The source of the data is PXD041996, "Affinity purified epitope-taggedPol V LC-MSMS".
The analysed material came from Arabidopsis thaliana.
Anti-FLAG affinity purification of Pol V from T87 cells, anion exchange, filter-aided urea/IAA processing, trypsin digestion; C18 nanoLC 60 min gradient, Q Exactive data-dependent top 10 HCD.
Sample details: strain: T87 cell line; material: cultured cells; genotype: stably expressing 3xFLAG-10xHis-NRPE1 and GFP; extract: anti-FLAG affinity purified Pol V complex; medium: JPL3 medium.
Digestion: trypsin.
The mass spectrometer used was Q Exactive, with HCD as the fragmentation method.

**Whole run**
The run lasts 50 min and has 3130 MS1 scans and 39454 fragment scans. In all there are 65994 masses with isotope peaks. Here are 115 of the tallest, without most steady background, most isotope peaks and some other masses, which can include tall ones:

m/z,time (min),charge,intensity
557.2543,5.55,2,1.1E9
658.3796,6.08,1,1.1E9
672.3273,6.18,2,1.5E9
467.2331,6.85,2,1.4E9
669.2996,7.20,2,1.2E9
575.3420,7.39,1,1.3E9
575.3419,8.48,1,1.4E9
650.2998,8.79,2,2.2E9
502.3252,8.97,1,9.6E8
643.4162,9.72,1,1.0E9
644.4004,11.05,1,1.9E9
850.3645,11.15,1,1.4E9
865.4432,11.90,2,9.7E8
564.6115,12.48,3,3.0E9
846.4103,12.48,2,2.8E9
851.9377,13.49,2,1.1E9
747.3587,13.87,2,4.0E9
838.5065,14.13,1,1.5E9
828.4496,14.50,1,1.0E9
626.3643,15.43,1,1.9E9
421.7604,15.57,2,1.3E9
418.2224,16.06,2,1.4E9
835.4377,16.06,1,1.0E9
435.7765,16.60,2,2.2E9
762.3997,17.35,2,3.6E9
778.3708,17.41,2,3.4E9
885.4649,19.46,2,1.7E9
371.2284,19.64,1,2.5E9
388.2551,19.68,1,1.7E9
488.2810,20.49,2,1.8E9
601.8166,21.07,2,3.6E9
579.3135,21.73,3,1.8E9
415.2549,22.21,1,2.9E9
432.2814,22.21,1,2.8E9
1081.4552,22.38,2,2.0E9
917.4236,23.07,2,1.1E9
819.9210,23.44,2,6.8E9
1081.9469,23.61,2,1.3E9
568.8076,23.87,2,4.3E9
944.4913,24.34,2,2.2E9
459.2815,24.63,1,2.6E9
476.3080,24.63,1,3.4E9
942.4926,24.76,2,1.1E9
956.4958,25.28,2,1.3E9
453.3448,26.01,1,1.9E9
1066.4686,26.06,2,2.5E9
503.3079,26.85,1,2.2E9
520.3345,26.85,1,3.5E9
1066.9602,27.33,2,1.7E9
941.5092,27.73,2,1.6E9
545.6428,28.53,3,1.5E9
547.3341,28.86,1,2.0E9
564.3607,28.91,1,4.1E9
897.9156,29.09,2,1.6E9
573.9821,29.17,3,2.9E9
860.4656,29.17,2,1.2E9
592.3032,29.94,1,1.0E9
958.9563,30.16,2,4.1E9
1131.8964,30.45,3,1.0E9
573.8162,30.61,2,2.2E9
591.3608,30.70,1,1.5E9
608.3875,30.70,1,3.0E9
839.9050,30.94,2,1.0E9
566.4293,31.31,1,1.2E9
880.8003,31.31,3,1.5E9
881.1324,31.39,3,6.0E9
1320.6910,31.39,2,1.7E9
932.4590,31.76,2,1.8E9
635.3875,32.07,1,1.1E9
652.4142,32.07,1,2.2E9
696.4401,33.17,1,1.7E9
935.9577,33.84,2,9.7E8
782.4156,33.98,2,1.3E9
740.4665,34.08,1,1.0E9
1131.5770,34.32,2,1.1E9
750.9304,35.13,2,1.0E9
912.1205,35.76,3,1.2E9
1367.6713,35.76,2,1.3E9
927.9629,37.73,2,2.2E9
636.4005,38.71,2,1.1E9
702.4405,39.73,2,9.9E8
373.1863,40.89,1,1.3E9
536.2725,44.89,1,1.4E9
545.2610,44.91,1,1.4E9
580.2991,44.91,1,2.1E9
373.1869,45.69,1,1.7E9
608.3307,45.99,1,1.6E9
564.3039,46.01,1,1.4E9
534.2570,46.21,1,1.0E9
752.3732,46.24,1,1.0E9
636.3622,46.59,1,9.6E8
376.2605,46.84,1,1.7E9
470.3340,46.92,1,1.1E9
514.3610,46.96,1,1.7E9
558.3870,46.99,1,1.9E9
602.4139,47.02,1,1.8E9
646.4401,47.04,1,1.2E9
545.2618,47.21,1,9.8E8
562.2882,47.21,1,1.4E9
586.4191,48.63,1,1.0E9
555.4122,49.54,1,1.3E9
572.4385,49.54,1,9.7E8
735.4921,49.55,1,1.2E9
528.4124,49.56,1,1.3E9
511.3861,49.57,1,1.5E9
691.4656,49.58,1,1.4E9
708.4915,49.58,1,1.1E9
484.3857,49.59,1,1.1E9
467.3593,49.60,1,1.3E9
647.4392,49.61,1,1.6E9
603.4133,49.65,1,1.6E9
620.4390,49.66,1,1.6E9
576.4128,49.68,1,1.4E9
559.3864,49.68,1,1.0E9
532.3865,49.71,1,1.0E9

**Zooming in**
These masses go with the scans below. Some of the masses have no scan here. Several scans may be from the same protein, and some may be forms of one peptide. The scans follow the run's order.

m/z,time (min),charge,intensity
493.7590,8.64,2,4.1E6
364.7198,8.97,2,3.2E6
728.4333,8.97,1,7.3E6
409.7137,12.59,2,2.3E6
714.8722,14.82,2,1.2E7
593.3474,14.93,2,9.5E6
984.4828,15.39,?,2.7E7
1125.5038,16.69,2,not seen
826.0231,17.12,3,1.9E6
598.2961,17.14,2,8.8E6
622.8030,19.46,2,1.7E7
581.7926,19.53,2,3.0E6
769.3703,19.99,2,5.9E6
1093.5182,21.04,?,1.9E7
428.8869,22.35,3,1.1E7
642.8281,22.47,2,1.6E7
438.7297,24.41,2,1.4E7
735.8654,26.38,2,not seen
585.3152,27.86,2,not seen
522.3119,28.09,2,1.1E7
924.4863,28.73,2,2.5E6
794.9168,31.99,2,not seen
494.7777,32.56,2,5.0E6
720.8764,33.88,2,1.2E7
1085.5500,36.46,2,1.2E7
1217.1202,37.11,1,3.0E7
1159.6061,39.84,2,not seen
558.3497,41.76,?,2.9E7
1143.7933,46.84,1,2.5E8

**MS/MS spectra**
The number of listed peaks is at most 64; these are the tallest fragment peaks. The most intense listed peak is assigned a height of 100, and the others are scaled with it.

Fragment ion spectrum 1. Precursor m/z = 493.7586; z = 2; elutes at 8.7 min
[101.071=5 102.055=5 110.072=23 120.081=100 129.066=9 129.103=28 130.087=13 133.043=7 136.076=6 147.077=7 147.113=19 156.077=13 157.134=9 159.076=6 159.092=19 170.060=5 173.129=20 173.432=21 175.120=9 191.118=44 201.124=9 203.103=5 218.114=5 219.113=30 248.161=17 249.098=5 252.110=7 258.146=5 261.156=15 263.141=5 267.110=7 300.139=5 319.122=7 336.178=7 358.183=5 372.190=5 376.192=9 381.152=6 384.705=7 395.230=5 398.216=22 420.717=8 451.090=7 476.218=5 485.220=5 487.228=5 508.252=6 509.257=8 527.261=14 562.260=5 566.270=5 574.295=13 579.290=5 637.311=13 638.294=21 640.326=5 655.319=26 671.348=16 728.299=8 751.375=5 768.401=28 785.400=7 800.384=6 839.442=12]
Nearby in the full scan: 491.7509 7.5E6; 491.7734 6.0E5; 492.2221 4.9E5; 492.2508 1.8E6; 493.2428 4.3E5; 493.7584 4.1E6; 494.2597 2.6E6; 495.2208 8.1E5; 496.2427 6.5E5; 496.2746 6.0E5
Likeliest peptide: FAIQEHNK [99%]
Source protein: Cysteine proteinase inhibitor 3 (CYS3, Q41906)
Marked peaks:
101.071: Q immonium
102.055: E immonium
110.072: H immonium
120.081: F immonium
129.103: y(1)-H2O
130.087: y(1)-NH3
147.113: y(1)
191.118: a(2)
219.113: b(2)
249.098: internal EH-H2O
252.110: internal HN
261.156: y(2)
267.110: internal EH
376.192: y(6)-NH3^2+
381.152: internal EHN
384.705: y(6)^2+
398.216: y(3)
508.252: internal IQEH
527.261: y(4)
637.311: y(5)-H2O
638.294: y(5)-NH3
655.319: y(5)
751.375: y(6)-NH3
768.401: y(6)
839.442: y(7)

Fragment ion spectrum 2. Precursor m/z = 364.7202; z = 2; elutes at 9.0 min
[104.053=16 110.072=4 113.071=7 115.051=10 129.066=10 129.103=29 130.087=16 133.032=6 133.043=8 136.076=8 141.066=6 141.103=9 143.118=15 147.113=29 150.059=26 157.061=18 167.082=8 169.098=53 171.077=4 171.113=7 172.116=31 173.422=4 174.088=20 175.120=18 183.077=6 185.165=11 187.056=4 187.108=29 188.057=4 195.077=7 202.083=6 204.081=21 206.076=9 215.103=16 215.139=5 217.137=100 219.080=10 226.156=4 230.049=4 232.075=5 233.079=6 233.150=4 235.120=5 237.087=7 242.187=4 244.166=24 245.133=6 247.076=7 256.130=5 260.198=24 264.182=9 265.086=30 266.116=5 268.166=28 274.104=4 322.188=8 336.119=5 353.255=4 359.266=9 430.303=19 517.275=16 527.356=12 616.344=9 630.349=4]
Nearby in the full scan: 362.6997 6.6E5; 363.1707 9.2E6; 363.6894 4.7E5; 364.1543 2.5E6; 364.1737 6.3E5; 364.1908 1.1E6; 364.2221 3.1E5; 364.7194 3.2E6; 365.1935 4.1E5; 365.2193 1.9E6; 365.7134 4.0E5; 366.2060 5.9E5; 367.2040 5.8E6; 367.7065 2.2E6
Likeliest peptide: NSPAVLK [98%]
Source protein: Allene oxide cyclase 3, chloroplastic (AOC3, Q9LS01) (or a close relative)
Marked peaks:
129.103: y(1)-H2O
130.087: y(1)-NH3
147.113: y(1)
174.088: a(2)
202.083: b(2)
242.187: y(2)-H2O
260.198: y(2)
264.182: y(5)^2+
359.266: y(3)
430.303: y(4)
527.356: y(5)

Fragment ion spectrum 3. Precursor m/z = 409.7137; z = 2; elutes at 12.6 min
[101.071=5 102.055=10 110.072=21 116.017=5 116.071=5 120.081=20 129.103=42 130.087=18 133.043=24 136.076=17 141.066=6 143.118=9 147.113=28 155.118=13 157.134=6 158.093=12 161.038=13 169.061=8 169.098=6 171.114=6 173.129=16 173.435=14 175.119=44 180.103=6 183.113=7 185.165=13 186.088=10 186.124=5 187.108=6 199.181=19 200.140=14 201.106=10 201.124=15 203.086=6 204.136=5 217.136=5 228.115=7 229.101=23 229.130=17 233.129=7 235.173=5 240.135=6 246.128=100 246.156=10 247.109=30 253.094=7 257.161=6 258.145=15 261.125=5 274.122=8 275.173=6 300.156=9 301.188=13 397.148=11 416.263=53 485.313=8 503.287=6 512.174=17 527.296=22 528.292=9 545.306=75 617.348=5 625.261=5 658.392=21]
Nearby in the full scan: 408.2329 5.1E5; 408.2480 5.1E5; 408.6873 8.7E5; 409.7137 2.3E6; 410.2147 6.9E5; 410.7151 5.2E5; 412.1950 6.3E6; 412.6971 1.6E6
Likeliest peptide: C[+57.0215]LEGLAR [99%]
Source protein: Phenylalanine--tRNA ligase, chloroplastic/mitochondrial (At3g58140, Q94K73)
Marked peaks:
102.055: E immonium
133.043: a(1)
158.093: y(1)-NH3
175.119: y(1)
229.130: y(2)-NH3
246.128: a(2)
246.156: y(2)
274.122: b(2)
300.156: internal LEG
416.263: y(4)
527.296: y(5)-H2O
545.306: y(5)
658.392: y(6)

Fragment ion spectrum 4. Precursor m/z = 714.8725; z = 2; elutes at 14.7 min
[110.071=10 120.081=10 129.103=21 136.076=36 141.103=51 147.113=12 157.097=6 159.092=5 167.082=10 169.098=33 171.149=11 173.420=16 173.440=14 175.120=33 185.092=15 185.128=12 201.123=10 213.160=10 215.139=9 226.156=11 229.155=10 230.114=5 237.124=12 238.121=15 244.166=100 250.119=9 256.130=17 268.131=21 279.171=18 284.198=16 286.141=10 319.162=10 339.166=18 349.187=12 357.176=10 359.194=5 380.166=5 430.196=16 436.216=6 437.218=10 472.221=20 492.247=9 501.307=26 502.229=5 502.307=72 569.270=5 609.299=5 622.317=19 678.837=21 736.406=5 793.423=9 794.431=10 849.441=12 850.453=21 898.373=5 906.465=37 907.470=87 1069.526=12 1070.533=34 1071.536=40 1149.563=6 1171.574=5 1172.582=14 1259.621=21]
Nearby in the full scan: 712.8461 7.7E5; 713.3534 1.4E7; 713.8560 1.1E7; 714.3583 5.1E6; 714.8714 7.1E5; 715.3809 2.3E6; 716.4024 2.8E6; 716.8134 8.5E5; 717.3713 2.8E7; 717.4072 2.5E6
Likeliest peptide: KQTDHLHHLDGK [30%]; else other [70%]
Source protein: Protein LNK1 (LNK1, A8MQN2), if the peptide is right
Marked peaks:
110.071: H immonium
129.103: y(1)-H2O
147.113: y(1)
319.162: y(3)
1071.536: y(9)
1172.582: y(10)
Apparently also in the isolation window: APSTYGGGLSVSSSR [z=2] - b(2) 169.098, y(1) 175.120, b(3) 256.130, b(4) 357.176, y(4) 436.216, y(6) 622.317, y(9) 849.441, y(10) 906.465, y(11) 1069.526

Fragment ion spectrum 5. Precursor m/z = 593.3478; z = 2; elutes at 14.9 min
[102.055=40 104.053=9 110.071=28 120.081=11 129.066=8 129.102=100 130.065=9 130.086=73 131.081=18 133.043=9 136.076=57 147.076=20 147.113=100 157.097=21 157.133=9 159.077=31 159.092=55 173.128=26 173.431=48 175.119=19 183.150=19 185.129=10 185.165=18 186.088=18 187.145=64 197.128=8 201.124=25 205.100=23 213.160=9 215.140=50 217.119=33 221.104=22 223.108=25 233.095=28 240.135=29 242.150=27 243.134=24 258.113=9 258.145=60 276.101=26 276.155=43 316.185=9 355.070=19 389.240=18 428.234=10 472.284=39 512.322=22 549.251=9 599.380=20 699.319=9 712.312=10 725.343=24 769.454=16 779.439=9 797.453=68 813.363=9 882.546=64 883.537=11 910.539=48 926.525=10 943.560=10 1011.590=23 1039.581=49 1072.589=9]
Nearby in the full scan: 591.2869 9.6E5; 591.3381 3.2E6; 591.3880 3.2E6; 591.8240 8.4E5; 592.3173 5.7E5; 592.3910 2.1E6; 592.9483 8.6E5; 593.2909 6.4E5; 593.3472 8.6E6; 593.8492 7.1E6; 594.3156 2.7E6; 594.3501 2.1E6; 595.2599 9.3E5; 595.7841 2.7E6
Likeliest peptide: IELRPTSIEK [99%]
Source protein: Mannose-1-phosphate guanylyltransferase 1 (CYT1, O22287) (or a close relative)
Marked peaks:
102.055: E immonium
129.102: y(1)-H2O
130.086: y(1)-NH3
147.113: y(1)
215.140: a(2)
243.134: b(2)
258.145: y(2)-H2O
276.155: y(2)
389.240: y(3)
472.284: y(8)^2+
512.322: b(4)
769.454: a(7)
779.439: b(7)-H2O
797.453: b(7)
882.546: a(8)
910.539: b(8)
926.525: y(8)-NH3
943.560: y(8)
1011.590: a(9)
1039.581: b(9)

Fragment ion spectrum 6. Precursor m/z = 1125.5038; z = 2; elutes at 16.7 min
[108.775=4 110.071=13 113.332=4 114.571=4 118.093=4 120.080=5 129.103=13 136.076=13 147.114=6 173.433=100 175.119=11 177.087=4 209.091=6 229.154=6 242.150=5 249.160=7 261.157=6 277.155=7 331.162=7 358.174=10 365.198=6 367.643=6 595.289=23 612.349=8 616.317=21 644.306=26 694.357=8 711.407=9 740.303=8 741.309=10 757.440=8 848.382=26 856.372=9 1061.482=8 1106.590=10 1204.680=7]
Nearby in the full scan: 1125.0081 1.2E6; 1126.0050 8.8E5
Likeliest peptide: YLTEHPDPNNENMVGYNNK at M+1 [90%]
Source protein: Pre-mRNA-processing-splicing factor 8A (PRP8A, Q9SSD2)
Marked peaks:
110.071: H immonium
129.103: y(1)-H2O
136.076: Y immonium
147.114: y(1)
249.160: a(2)
261.157: y(2)
277.155: b(2)
358.174: y(3)-NH3
595.289: y(5)
644.306: b(5)
694.357: y(6)

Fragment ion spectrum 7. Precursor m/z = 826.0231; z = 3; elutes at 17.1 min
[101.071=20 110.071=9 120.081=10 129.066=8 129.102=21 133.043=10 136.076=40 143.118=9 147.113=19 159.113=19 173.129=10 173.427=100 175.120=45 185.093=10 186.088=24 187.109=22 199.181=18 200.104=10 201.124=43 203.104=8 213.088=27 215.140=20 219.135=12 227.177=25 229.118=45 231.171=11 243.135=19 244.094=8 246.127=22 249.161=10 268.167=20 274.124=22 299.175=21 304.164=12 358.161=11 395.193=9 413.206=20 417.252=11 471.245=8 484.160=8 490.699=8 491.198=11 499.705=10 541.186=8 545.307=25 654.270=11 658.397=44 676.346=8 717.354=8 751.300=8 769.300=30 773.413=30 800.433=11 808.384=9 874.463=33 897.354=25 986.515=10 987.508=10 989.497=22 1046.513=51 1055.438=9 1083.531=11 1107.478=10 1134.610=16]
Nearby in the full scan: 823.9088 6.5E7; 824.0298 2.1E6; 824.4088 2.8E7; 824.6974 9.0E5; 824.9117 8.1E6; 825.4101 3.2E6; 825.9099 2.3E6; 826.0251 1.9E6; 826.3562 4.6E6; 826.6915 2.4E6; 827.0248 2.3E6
Likeliest peptide: C[+57.0215]GEHGIDQTGQSC[+57.0215]GDTDLQLER [99%]
Source protein: Tubulin beta-9 chain (TUBB9, P29517)
Marked peaks:
101.071: Q immonium
110.071: H immonium
133.043: a(1)
175.120: y(1)
304.164: y(2)
417.252: y(3)
484.160: b(4)
490.699: b(9)-H2O^2+
491.198: b(9)-NH3^2+
499.705: b(9)^2+
541.186: b(5)
545.307: y(4)
654.270: b(6)
658.397: y(5)
751.300: b(7)-H2O
769.300: b(7)
773.413: y(6)
874.463: y(7)
897.354: b(8)
989.497: y(8)
1046.513: y(9)
1055.438: b(10)

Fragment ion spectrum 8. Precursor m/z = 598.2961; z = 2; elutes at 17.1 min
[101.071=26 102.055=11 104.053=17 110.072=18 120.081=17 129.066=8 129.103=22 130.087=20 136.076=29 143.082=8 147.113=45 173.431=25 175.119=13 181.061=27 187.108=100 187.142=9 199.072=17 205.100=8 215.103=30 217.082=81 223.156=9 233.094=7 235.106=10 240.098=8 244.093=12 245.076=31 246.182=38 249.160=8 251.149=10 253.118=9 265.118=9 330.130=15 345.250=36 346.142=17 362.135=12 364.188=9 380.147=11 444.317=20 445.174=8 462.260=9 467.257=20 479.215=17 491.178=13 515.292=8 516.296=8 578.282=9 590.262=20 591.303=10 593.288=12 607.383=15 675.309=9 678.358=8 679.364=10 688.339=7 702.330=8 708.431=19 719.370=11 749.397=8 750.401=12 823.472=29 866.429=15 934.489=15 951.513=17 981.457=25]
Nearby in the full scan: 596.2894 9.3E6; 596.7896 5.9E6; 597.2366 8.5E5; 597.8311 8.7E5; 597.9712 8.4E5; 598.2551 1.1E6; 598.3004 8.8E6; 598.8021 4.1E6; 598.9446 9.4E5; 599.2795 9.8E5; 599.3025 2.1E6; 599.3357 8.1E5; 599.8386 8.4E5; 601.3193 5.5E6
Likeliest peptide: DEQDTYVVVK [99%]
Source protein: Thiamine thiazole synthase, chloroplastic (THI1, Q38814)
Marked peaks:
101.071: Q immonium
102.055: E immonium
129.103: y(1)-H2O
130.087: y(1)-NH3
136.076: Y immonium
147.113: y(1)
217.082: a(2)
245.076: b(2)
246.182: y(2)
345.250: y(3)
362.135: internal DTY-H2O
364.188: internal TYV
380.147: internal DTY
444.317: y(4)
467.257: y(8)-H2O^2+
479.215: internal DTYV
607.383: y(5)
708.431: y(6)
934.489: y(8)-NH3
951.513: y(8)

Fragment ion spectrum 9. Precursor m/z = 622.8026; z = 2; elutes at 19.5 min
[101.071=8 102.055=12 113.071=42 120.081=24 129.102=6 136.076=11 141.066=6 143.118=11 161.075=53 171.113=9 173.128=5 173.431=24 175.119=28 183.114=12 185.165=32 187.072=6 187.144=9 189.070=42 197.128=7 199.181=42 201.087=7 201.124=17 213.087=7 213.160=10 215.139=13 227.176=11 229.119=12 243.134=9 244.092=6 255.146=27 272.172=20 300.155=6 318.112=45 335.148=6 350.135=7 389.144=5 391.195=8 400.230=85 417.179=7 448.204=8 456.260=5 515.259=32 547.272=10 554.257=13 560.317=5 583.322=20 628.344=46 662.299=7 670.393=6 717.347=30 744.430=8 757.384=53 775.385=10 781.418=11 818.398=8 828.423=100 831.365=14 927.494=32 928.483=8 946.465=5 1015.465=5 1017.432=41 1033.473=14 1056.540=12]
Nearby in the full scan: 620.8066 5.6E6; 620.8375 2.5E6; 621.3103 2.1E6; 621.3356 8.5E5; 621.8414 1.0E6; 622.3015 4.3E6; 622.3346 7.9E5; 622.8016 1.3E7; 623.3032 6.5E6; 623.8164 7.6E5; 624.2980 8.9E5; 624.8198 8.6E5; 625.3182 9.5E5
Likeliest peptide: GMEVAEIDGAPR [99%]
Source protein: Thiamine thiazole synthase, chloroplastic (THI1, Q38814)
Marked peaks:
102.055: E immonium
143.118: internal VA-CO
161.075: a(2)
171.113: internal VA
175.119: y(1)
189.070: b(2)
201.087: internal AE
201.124: internal EV-CO
215.139: internal EI-CO
229.119: internal EV
243.134: internal EI
244.092: internal DGA
255.146: y(2)-NH3
272.172: y(2)
300.155: internal EVA
318.112: b(3)
400.230: y(4)
417.179: b(4)
515.259: y(5)
628.344: y(6)
757.384: y(7)
828.423: y(8)
927.494: y(9)
1056.540: y(10)

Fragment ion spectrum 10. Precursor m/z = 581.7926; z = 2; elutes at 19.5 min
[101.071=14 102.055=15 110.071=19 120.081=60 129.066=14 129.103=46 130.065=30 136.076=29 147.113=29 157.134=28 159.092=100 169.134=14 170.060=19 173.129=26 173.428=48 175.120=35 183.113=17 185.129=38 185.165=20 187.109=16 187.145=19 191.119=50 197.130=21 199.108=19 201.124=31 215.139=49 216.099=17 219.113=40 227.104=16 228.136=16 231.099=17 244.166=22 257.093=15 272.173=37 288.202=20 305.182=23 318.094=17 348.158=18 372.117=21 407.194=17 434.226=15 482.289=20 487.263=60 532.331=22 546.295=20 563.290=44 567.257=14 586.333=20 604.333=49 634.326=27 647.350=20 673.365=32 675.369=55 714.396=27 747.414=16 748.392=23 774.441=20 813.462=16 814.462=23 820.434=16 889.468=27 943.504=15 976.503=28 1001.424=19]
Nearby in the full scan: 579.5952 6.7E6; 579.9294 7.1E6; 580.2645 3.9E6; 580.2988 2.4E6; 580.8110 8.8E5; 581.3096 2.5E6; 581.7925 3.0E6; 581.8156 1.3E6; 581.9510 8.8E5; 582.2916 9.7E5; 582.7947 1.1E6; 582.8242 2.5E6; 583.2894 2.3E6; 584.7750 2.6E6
Likeliest peptide: WSDVAGLESAK [99%]
Source protein: Protein SUPPRESSOR OF K(+) TRANSPORT GROWTH DEFECT 1 (SKD1, Q9ZNT0)
Marked peaks:
102.055: E immonium
129.103: y(1)-H2O
147.113: y(1)
159.092: W immonium
201.124: y(2)-NH3
228.136: internal VAG
305.182: y(3)
434.226: y(4)
604.333: y(6)
675.369: y(7)
774.441: y(8)
889.468: y(9)
976.503: y(10)

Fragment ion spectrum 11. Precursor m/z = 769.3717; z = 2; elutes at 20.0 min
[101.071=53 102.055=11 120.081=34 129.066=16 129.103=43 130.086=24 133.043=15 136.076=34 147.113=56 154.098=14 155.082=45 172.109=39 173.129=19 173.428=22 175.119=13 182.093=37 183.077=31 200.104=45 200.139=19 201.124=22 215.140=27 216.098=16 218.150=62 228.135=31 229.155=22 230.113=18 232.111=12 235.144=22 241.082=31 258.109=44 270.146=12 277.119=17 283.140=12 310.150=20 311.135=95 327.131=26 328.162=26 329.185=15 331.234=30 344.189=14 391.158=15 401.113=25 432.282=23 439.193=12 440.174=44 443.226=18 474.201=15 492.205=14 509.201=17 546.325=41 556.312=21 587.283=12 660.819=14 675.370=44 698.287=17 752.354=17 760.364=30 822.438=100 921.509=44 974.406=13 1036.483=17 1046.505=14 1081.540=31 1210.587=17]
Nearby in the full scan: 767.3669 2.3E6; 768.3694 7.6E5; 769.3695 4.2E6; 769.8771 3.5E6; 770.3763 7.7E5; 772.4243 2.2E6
Likeliest peptide: QAQEC[+57.0215]VFENTIAK [99%]
Source protein: Vacuolar-sorting protein BRO1 (BRO1, F4HXZ1)
Marked peaks:
101.071: a(1)
102.055: E immonium
120.081: F immonium
129.103: y(1)-H2O
130.086: y(1)-NH3
133.043: C(cam) immonium
147.113: y(1)
172.109: a(2)
182.093: b(2)-H2O
183.077: b(2)-NH3
200.104: b(2)
200.139: y(2)-H2O
201.124: y(2)-NH3
215.140: internal TI
216.098: internal NT
218.150: y(2)
230.113: internal QE-CO
258.109: internal QE
277.119: internal FE
310.150: b(3)-H2O
311.135: b(3)-NH3
328.162: b(3)
329.185: y(6)-H2O^2+
331.234: y(3)
432.282: y(4)
439.193: b(4)-H2O
440.174: b(4)-NH3
546.325: y(5)
660.819: y(11)-H2O^2+
675.370: y(6)
760.364: parent-H2O^2+
822.438: y(7)
921.509: y(8)
974.406: b(8)-H2O
1081.540: y(9)
1210.587: y(10)

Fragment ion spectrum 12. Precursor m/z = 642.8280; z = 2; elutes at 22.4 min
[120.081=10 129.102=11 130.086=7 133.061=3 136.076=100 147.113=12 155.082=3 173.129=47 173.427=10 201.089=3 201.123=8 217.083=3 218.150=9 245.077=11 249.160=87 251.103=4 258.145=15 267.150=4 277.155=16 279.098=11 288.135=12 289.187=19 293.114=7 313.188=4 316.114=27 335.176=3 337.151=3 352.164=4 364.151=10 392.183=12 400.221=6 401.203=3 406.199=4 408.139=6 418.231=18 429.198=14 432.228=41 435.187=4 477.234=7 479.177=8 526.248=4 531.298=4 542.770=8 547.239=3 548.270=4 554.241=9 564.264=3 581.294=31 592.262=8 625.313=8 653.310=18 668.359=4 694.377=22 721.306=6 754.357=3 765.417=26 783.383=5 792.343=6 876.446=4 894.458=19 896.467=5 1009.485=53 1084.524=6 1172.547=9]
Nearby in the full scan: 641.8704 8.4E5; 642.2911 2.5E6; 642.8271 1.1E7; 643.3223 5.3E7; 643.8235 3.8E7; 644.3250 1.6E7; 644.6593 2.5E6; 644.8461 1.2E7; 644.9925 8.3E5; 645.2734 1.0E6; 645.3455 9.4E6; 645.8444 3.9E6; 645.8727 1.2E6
Likeliest peptide: SIGMIDHVPGMK [99%]
Source protein: Thiamine thiazole synthase, chloroplastic (THI1, Q38814)
Marked peaks:
129.102: y(1)-H2O
130.086: y(1)-NH3
147.113: y(1)
173.129: a(2)
201.123: b(2)
258.145: b(3)
335.176: y(3)
352.164: internal DHV
432.228: y(4)
531.298: y(5)
542.770: y(10)^2+
668.359: y(6)
754.357: b(7)
783.383: y(7)
896.467: y(8)
1084.524: y(10)

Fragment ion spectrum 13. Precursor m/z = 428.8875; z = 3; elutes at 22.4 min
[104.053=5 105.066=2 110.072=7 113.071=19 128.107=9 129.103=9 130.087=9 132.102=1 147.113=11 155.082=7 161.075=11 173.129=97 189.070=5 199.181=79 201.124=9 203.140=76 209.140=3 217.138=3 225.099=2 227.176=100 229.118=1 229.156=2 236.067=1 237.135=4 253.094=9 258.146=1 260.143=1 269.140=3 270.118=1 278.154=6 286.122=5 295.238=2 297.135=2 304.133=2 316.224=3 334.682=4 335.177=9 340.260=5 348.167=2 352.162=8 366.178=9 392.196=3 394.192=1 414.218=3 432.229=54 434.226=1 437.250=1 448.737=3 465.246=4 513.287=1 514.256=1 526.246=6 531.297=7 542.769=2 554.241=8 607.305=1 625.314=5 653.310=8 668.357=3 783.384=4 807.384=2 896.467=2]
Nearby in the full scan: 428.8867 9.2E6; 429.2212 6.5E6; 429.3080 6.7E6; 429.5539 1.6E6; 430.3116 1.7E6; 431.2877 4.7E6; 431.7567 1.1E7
The same neutral mass as scan 12, at another charge and at about the same time. The peaks in common include that scan's y(1), y(3), y(4), y(5), y(6), y(7), y(8) and y(10)^2+.
Likeliest peptide: SIGMIDHVPGMK [99%]
Source protein: Thiamine thiazole synthase, chloroplastic (THI1, Q38814)
Marked peaks:
104.053: M immonium
110.072: H immonium
129.103: y(1)-H2O
130.087: y(1)-NH3
147.113: y(1)
173.129: a(2)
201.124: b(2)
258.146: b(3)
260.143: y(2)-H2O
278.154: y(2)
286.122: internal PGM
334.682: y(6)^2+
335.177: y(3)
352.162: internal DHV
366.178: internal IDH
392.196: y(7)^2+
414.218: y(4)-H2O
432.229: y(4)
448.737: y(8)^2+
465.246: internal IDHV
514.256: y(9)^2+
531.297: y(5)
542.769: y(10)^2+
668.357: y(6)
783.384: y(7)
896.467: y(8)

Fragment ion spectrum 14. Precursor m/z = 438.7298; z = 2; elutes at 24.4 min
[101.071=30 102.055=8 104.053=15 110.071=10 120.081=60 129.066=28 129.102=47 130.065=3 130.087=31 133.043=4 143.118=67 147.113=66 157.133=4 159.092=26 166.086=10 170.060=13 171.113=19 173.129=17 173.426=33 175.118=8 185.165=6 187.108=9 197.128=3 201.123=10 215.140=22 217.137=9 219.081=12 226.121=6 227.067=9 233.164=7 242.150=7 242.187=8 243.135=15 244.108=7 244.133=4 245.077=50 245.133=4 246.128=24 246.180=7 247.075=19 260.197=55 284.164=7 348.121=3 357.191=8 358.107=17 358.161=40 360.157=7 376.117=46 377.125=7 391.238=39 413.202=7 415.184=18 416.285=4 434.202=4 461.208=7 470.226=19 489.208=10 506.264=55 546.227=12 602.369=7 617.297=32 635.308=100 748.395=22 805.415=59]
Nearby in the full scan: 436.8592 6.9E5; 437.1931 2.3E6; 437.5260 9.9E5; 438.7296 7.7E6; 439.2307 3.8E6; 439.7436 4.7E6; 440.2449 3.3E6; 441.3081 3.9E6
Likeliest peptide: AGLEDMLK [99%]
Source protein: Vacuolar-sorting protein BRO1 (BRO1, F4HXZ1)
Marked peaks:
101.071: a(2)
102.055: E immonium
104.053: M immonium
129.066: b(2)
129.102: y(1)-H2O
130.087: y(1)-NH3
143.118: internal GL-CO
147.113: y(1)
171.113: internal GL
215.140: internal LE-CO
217.137: internal ML-CO
219.081: internal DM-CO
227.067: internal ED-H2O
242.150: b(3)
242.187: y(2)-H2O
243.135: internal LE
245.077: internal ED
245.133: internal ML
247.075: internal DM
260.197: y(2)
358.107: internal EDM-H2O
358.161: internal LED
360.157: internal DML
376.117: internal EDM
391.238: y(3)
415.184: internal GLED
506.264: y(4)
617.297: y(5)-H2O
635.308: y(5)
748.395: y(6)
805.415: y(7)

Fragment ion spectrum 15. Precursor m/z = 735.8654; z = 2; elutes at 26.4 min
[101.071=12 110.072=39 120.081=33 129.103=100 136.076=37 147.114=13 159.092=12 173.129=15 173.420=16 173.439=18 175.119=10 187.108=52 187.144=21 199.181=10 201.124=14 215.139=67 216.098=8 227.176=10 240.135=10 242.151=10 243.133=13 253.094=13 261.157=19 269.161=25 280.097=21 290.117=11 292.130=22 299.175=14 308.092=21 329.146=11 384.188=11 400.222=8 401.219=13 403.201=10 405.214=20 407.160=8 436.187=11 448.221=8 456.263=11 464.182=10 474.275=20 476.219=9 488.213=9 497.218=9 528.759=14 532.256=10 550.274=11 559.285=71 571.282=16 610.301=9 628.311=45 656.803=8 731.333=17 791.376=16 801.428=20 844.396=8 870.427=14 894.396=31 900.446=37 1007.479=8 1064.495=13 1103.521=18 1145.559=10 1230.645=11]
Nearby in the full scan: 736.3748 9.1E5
Likeliest peptide: TRDDILADFYNK [90%]
Source protein: Puromycin-sensitive aminopeptidase (MPA1, Q8H0S9)
Marked peaks:
120.081: F immonium
129.103: y(1)-H2O
136.076: Y immonium
147.114: y(1)
261.157: y(2)
488.213: b(4)
900.446: b(8)

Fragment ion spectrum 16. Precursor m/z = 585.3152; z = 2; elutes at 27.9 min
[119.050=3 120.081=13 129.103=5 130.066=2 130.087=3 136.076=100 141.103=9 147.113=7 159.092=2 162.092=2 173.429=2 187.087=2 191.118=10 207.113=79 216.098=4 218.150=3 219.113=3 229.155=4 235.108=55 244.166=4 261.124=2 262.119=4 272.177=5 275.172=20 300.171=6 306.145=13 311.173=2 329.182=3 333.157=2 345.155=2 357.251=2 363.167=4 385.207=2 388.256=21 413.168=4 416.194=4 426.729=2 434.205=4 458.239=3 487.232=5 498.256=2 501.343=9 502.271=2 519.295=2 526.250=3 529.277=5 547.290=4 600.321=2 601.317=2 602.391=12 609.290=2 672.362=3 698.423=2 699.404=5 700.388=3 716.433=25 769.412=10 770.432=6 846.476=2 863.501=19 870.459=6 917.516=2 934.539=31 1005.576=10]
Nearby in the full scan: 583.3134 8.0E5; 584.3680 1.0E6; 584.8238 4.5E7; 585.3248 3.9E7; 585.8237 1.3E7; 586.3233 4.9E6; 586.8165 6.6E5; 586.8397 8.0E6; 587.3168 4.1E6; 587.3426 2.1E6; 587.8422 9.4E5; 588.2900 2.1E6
Likeliest peptide: IWTPAEDLPK [90%]
Source protein: Puromycin-sensitive aminopeptidase (MPA1, Q8H0S9)
Marked peaks:
129.103: y(1)-H2O
130.087: y(1)-NH3
147.113: y(1)
159.092: W immonium
244.166: y(2)
272.177: a(2)
300.171: b(2)
357.251: y(3)
385.207: y(7)^2+
426.729: y(8)-H2O^2+
601.317: y(5)
672.362: y(6)
769.412: y(7)
870.459: y(8)

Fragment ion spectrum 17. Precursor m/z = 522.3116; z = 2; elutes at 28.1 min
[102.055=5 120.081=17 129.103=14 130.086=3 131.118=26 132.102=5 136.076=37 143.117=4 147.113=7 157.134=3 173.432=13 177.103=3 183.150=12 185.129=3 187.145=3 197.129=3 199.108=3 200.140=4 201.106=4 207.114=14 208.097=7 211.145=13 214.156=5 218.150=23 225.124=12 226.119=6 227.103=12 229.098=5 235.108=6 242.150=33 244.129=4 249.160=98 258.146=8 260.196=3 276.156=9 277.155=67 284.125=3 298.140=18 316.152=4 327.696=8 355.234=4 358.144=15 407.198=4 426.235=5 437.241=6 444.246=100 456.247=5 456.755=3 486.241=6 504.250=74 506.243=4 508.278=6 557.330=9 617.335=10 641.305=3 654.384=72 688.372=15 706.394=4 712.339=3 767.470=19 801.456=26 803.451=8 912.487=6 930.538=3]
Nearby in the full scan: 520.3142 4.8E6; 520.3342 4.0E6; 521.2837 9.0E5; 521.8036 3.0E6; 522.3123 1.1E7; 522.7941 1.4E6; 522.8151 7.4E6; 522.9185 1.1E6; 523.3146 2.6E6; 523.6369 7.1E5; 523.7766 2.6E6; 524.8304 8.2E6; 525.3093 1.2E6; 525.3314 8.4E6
Likeliest peptide: IYIPLPEAK [99%]
Source protein: Protein SUPPRESSOR OF K(+) TRANSPORT GROWTH DEFECT 1 (SKD1, Q9ZNT0)
Marked peaks:
102.055: E immonium
129.103: y(1)-H2O
130.086: y(1)-NH3
136.076: Y immonium
147.113: y(1)
183.150: internal IP-CO
199.108: internal PE-CO
200.140: y(2)-H2O
211.145: internal IP
218.150: y(2)
227.103: internal PE
249.160: a(2)
277.155: b(2)
298.140: internal PEA
327.696: y(6)^2+
426.235: y(4)-H2O
437.241: internal PLPE
444.246: y(4)
508.278: internal PLPEA
557.330: y(5)
654.384: y(6)
767.470: y(7)
930.538: y(8)

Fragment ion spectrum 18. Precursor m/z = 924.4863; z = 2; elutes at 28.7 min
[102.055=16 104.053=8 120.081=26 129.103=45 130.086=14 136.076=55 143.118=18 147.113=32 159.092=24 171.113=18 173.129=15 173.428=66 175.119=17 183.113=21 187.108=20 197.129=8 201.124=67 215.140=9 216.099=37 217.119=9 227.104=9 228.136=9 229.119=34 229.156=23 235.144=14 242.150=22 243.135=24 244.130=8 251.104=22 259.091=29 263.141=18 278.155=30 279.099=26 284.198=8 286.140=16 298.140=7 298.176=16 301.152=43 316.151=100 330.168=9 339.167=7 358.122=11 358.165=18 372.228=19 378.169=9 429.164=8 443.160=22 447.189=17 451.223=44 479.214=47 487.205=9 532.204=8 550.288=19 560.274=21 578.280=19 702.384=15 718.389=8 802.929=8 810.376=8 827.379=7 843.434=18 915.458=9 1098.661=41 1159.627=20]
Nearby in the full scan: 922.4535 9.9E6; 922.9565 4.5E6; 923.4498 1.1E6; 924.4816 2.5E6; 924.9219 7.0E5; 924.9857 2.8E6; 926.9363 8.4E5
Likeliest peptide: SGVGVASMGVMRPELVMK [60%]; else KDGGESSRLPYVSPLSR [10%]; else other [30%]
The evidence is split between these peptides.
Source protein: V-type proton ATPase subunit c2 (VHA-c2, P59228) (or a close relative), if the peptide is right
Marked peaks for the first candidate:
102.055: E immonium
104.053: M immonium
129.103: y(1)-H2O
130.086: y(1)-NH3
147.113: y(1)
244.130: b(3)
278.155: y(2)
301.152: b(4)
802.929: y(15)^2+
1159.627: y(10)

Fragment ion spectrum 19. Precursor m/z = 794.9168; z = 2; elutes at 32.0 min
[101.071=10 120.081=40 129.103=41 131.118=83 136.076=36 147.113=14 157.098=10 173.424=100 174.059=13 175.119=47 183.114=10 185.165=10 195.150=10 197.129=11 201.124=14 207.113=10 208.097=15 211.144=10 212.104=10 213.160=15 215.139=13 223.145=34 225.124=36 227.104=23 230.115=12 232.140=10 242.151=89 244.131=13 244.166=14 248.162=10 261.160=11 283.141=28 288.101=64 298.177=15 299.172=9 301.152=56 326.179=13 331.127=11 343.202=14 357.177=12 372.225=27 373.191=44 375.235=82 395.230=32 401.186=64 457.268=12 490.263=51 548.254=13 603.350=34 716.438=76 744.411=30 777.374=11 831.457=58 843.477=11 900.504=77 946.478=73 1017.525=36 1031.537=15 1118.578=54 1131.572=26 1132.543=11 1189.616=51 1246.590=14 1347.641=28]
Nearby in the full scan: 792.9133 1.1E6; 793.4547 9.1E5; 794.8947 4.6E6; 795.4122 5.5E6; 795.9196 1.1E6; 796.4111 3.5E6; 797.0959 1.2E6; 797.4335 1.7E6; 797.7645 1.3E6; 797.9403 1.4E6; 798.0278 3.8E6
Likeliest peptide: SGVGVASMGVMRPELV [99%]
Source protein: V-type proton ATPase subunit c2 (VHA-c2, P59228) (or a close relative)
Marked peaks:
213.160: y(2)-H2O
244.131: b(3)
283.141: b(4)-H2O
301.152: b(4)
457.268: y(4)
744.411: y(6)
843.477: y(7)
900.504: y(8)
1031.537: y(9)
1118.578: y(10)
1189.616: y(11)

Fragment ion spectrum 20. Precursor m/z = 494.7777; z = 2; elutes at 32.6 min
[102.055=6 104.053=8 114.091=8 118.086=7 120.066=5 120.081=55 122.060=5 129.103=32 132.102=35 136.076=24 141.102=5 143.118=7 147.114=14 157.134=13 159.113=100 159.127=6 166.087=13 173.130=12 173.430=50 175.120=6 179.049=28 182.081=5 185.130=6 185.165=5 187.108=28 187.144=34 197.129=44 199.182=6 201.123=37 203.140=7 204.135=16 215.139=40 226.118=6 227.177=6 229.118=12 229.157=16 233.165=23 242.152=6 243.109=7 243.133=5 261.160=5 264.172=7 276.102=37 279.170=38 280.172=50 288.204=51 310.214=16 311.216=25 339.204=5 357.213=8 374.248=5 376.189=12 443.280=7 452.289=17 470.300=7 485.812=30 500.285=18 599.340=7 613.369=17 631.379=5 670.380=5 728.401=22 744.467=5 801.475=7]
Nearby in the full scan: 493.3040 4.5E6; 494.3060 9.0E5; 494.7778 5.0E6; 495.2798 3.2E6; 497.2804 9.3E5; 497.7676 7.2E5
Likeliest peptide: LFDIPDIR [75%]; else other [25%]
Source protein: Phenylalanine--tRNA ligase, chloroplastic/mitochondrial (At3g58140, Q94K73), if the peptide is right
Marked peaks:
120.081: F immonium
175.120: y(1)
233.165: a(2)
261.160: b(2)
288.204: y(2)
376.189: b(3)
500.285: y(4)
613.369: y(5)
728.401: y(6)

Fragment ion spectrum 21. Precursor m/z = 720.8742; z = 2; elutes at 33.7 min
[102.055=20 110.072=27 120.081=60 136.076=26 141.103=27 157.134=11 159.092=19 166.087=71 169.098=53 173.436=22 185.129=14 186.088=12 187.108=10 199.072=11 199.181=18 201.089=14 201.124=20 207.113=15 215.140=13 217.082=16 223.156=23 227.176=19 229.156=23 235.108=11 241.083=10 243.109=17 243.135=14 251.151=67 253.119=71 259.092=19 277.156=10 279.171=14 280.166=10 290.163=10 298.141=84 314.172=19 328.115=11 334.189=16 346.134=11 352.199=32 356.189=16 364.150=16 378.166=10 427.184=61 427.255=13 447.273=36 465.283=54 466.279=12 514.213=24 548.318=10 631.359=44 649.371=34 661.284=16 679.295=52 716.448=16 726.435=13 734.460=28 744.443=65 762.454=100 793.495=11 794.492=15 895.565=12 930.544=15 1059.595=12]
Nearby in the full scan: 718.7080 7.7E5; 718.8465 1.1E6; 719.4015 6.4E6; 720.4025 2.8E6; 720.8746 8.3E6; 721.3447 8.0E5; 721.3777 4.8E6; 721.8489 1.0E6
Likeliest peptide: HLTLPSLPAEESF [99%]
Source protein: Puromycin-sensitive aminopeptidase (MPA1, Q8H0S9)
Marked peaks:
102.055: E immonium
110.072: H immonium
120.081: F immonium
141.103: internal PA-CO
166.087: y(1)
169.098: internal PA
199.072: internal ES-H2O
201.089: internal AE
201.124: internal SL
215.140: internal LT
217.082: internal ES
223.156: a(2)
235.108: y(2)-H2O
241.083: internal EE-H2O
251.151: b(2)
253.119: y(2)
259.092: internal EE
298.141: internal PAE
334.189: b(3)-H2O
352.199: b(3)
364.150: y(3)-H2O
427.184: internal PAEE
447.273: b(4)-H2O
465.283: b(4)
514.213: internal PAEES
631.359: b(6)-H2O
649.371: b(6)
661.284: y(6)-H2O
679.295: y(6)
734.460: a(7)
744.443: b(7)-H2O
762.454: b(7)
930.544: b(9)
1059.595: b(10)

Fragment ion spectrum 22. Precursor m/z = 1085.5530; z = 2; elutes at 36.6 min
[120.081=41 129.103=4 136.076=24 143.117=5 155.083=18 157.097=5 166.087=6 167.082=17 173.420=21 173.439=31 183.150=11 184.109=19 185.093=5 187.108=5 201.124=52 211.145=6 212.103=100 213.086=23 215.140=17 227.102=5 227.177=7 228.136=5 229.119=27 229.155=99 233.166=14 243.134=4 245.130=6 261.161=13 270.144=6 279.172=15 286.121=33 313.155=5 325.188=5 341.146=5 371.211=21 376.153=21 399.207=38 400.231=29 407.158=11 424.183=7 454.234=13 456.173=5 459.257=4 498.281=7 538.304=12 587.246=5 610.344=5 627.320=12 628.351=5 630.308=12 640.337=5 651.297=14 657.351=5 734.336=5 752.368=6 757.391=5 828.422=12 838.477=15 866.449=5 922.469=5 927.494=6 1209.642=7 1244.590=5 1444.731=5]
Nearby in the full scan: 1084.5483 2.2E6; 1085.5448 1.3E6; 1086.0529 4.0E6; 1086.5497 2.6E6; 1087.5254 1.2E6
Compared with scan 9, this peptide measures about 925.50 Da heavier. Recurring here: scan 9's y(4), y(6), y(7), y(8) and y(9).
Likeliest peptide: EVVPGMIVTGMEVAEIDGAPR [90%]
Source protein: Thiamine thiazole synthase, chloroplastic (THI1, Q38814)
Marked peaks:
201.124: a(2)
229.119: b(2)
400.231: y(4)
628.351: y(6)
757.391: y(7)
828.422: y(8)
927.494: y(9)
1244.590: y(12)
1444.731: y(14)

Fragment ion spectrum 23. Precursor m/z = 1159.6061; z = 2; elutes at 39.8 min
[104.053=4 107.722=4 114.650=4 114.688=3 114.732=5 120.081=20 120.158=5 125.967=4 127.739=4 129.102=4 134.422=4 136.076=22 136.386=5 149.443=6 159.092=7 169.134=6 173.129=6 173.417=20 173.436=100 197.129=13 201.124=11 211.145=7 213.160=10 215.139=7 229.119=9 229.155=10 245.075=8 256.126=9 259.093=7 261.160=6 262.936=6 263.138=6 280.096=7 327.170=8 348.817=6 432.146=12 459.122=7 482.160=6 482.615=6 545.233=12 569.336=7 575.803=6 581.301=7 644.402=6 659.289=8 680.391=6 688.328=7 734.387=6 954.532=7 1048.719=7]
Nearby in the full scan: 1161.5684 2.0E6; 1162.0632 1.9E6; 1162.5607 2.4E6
Likeliest peptide: unidentified

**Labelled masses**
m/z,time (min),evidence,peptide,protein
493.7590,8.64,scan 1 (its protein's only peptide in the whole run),FAIQEHNK,CYS3 (rests on one peptide)
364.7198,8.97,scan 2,NSPAVLK,AOC3 (or a close relative)
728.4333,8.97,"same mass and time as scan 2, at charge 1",NSPAVLK,AOC3 (or a close relative)
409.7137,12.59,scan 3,C[+57.0215]LEGLAR,At3g58140
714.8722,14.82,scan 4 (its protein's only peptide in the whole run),KQTDHLHHLDGK (only a guess),"LNK1, if the peptide is right (rests on one peptide)"
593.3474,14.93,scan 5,IELRPTSIEK,CYT1 (or a close relative)
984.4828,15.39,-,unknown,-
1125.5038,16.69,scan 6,YLTEHPDPNNENMVGYNNK at M+1,PRP8A
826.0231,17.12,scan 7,C[+57.0215]GEHGIDQTGQSC[+57.0215]GDTDLQLER,TUBB9
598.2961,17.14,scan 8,DEQDTYVVVK,THI1
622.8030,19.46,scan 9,GMEVAEIDGAPR,THI1
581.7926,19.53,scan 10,WSDVAGLESAK,SKD1
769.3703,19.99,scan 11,QAQEC[+57.0215]VFENTIAK,BRO1
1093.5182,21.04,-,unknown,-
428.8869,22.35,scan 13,SIGMIDHVPGMK,THI1
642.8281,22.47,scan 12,SIGMIDHVPGMK,THI1
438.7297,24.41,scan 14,AGLEDMLK,BRO1
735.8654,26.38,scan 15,TRDDILADFYNK,MPA1
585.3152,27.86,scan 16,IWTPAEDLPK,MPA1
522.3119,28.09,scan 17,IYIPLPEAK,SKD1
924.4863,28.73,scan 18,SGVGVASMGVMRPELVMK (uncertain),"VHA-c2 (or a close relative), if the peptide is right"
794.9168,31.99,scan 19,SGVGVASMGVMRPELV,VHA-c2 (or a close relative)
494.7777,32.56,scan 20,LFDIPDIR (uncertain),"At3g58140, if the peptide is right"
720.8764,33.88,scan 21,HLTLPSLPAEESF,MPA1
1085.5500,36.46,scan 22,EVVPGMIVTGMEVAEIDGAPR,THI1
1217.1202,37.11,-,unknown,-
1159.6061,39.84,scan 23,unknown,-
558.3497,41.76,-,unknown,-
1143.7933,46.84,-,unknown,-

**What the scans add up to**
- Scans 8, 9, 12, 13 and 22: 4 peptides of Thiamine thiazole synthase, chloroplastic (THI1, Q38814). These scans cover residues 151-160, 247-258 and 275-295 of its 349 residues.
- Scans 10 and 17: 2 peptides of Protein SUPPRESSOR OF K(+) TRANSPORT GROWTH DEFECT 1 (SKD1, Q9ZNT0). These scans cover residues 131-141 and 294-302 of its 435 residues.
- Scans 11 and 14: 2 peptides of Vacuolar-sorting protein BRO1 (BRO1, F4HXZ1). These scans cover residues 197-209 and 580-587 of its 846 residues.
- Scans 15, 16 and 21: 3 peptides of Puromycin-sensitive aminopeptidase (MPA1, Q8H0S9). These scans cover residues 82-94, 217-226 and 740-751 of its 883 residues.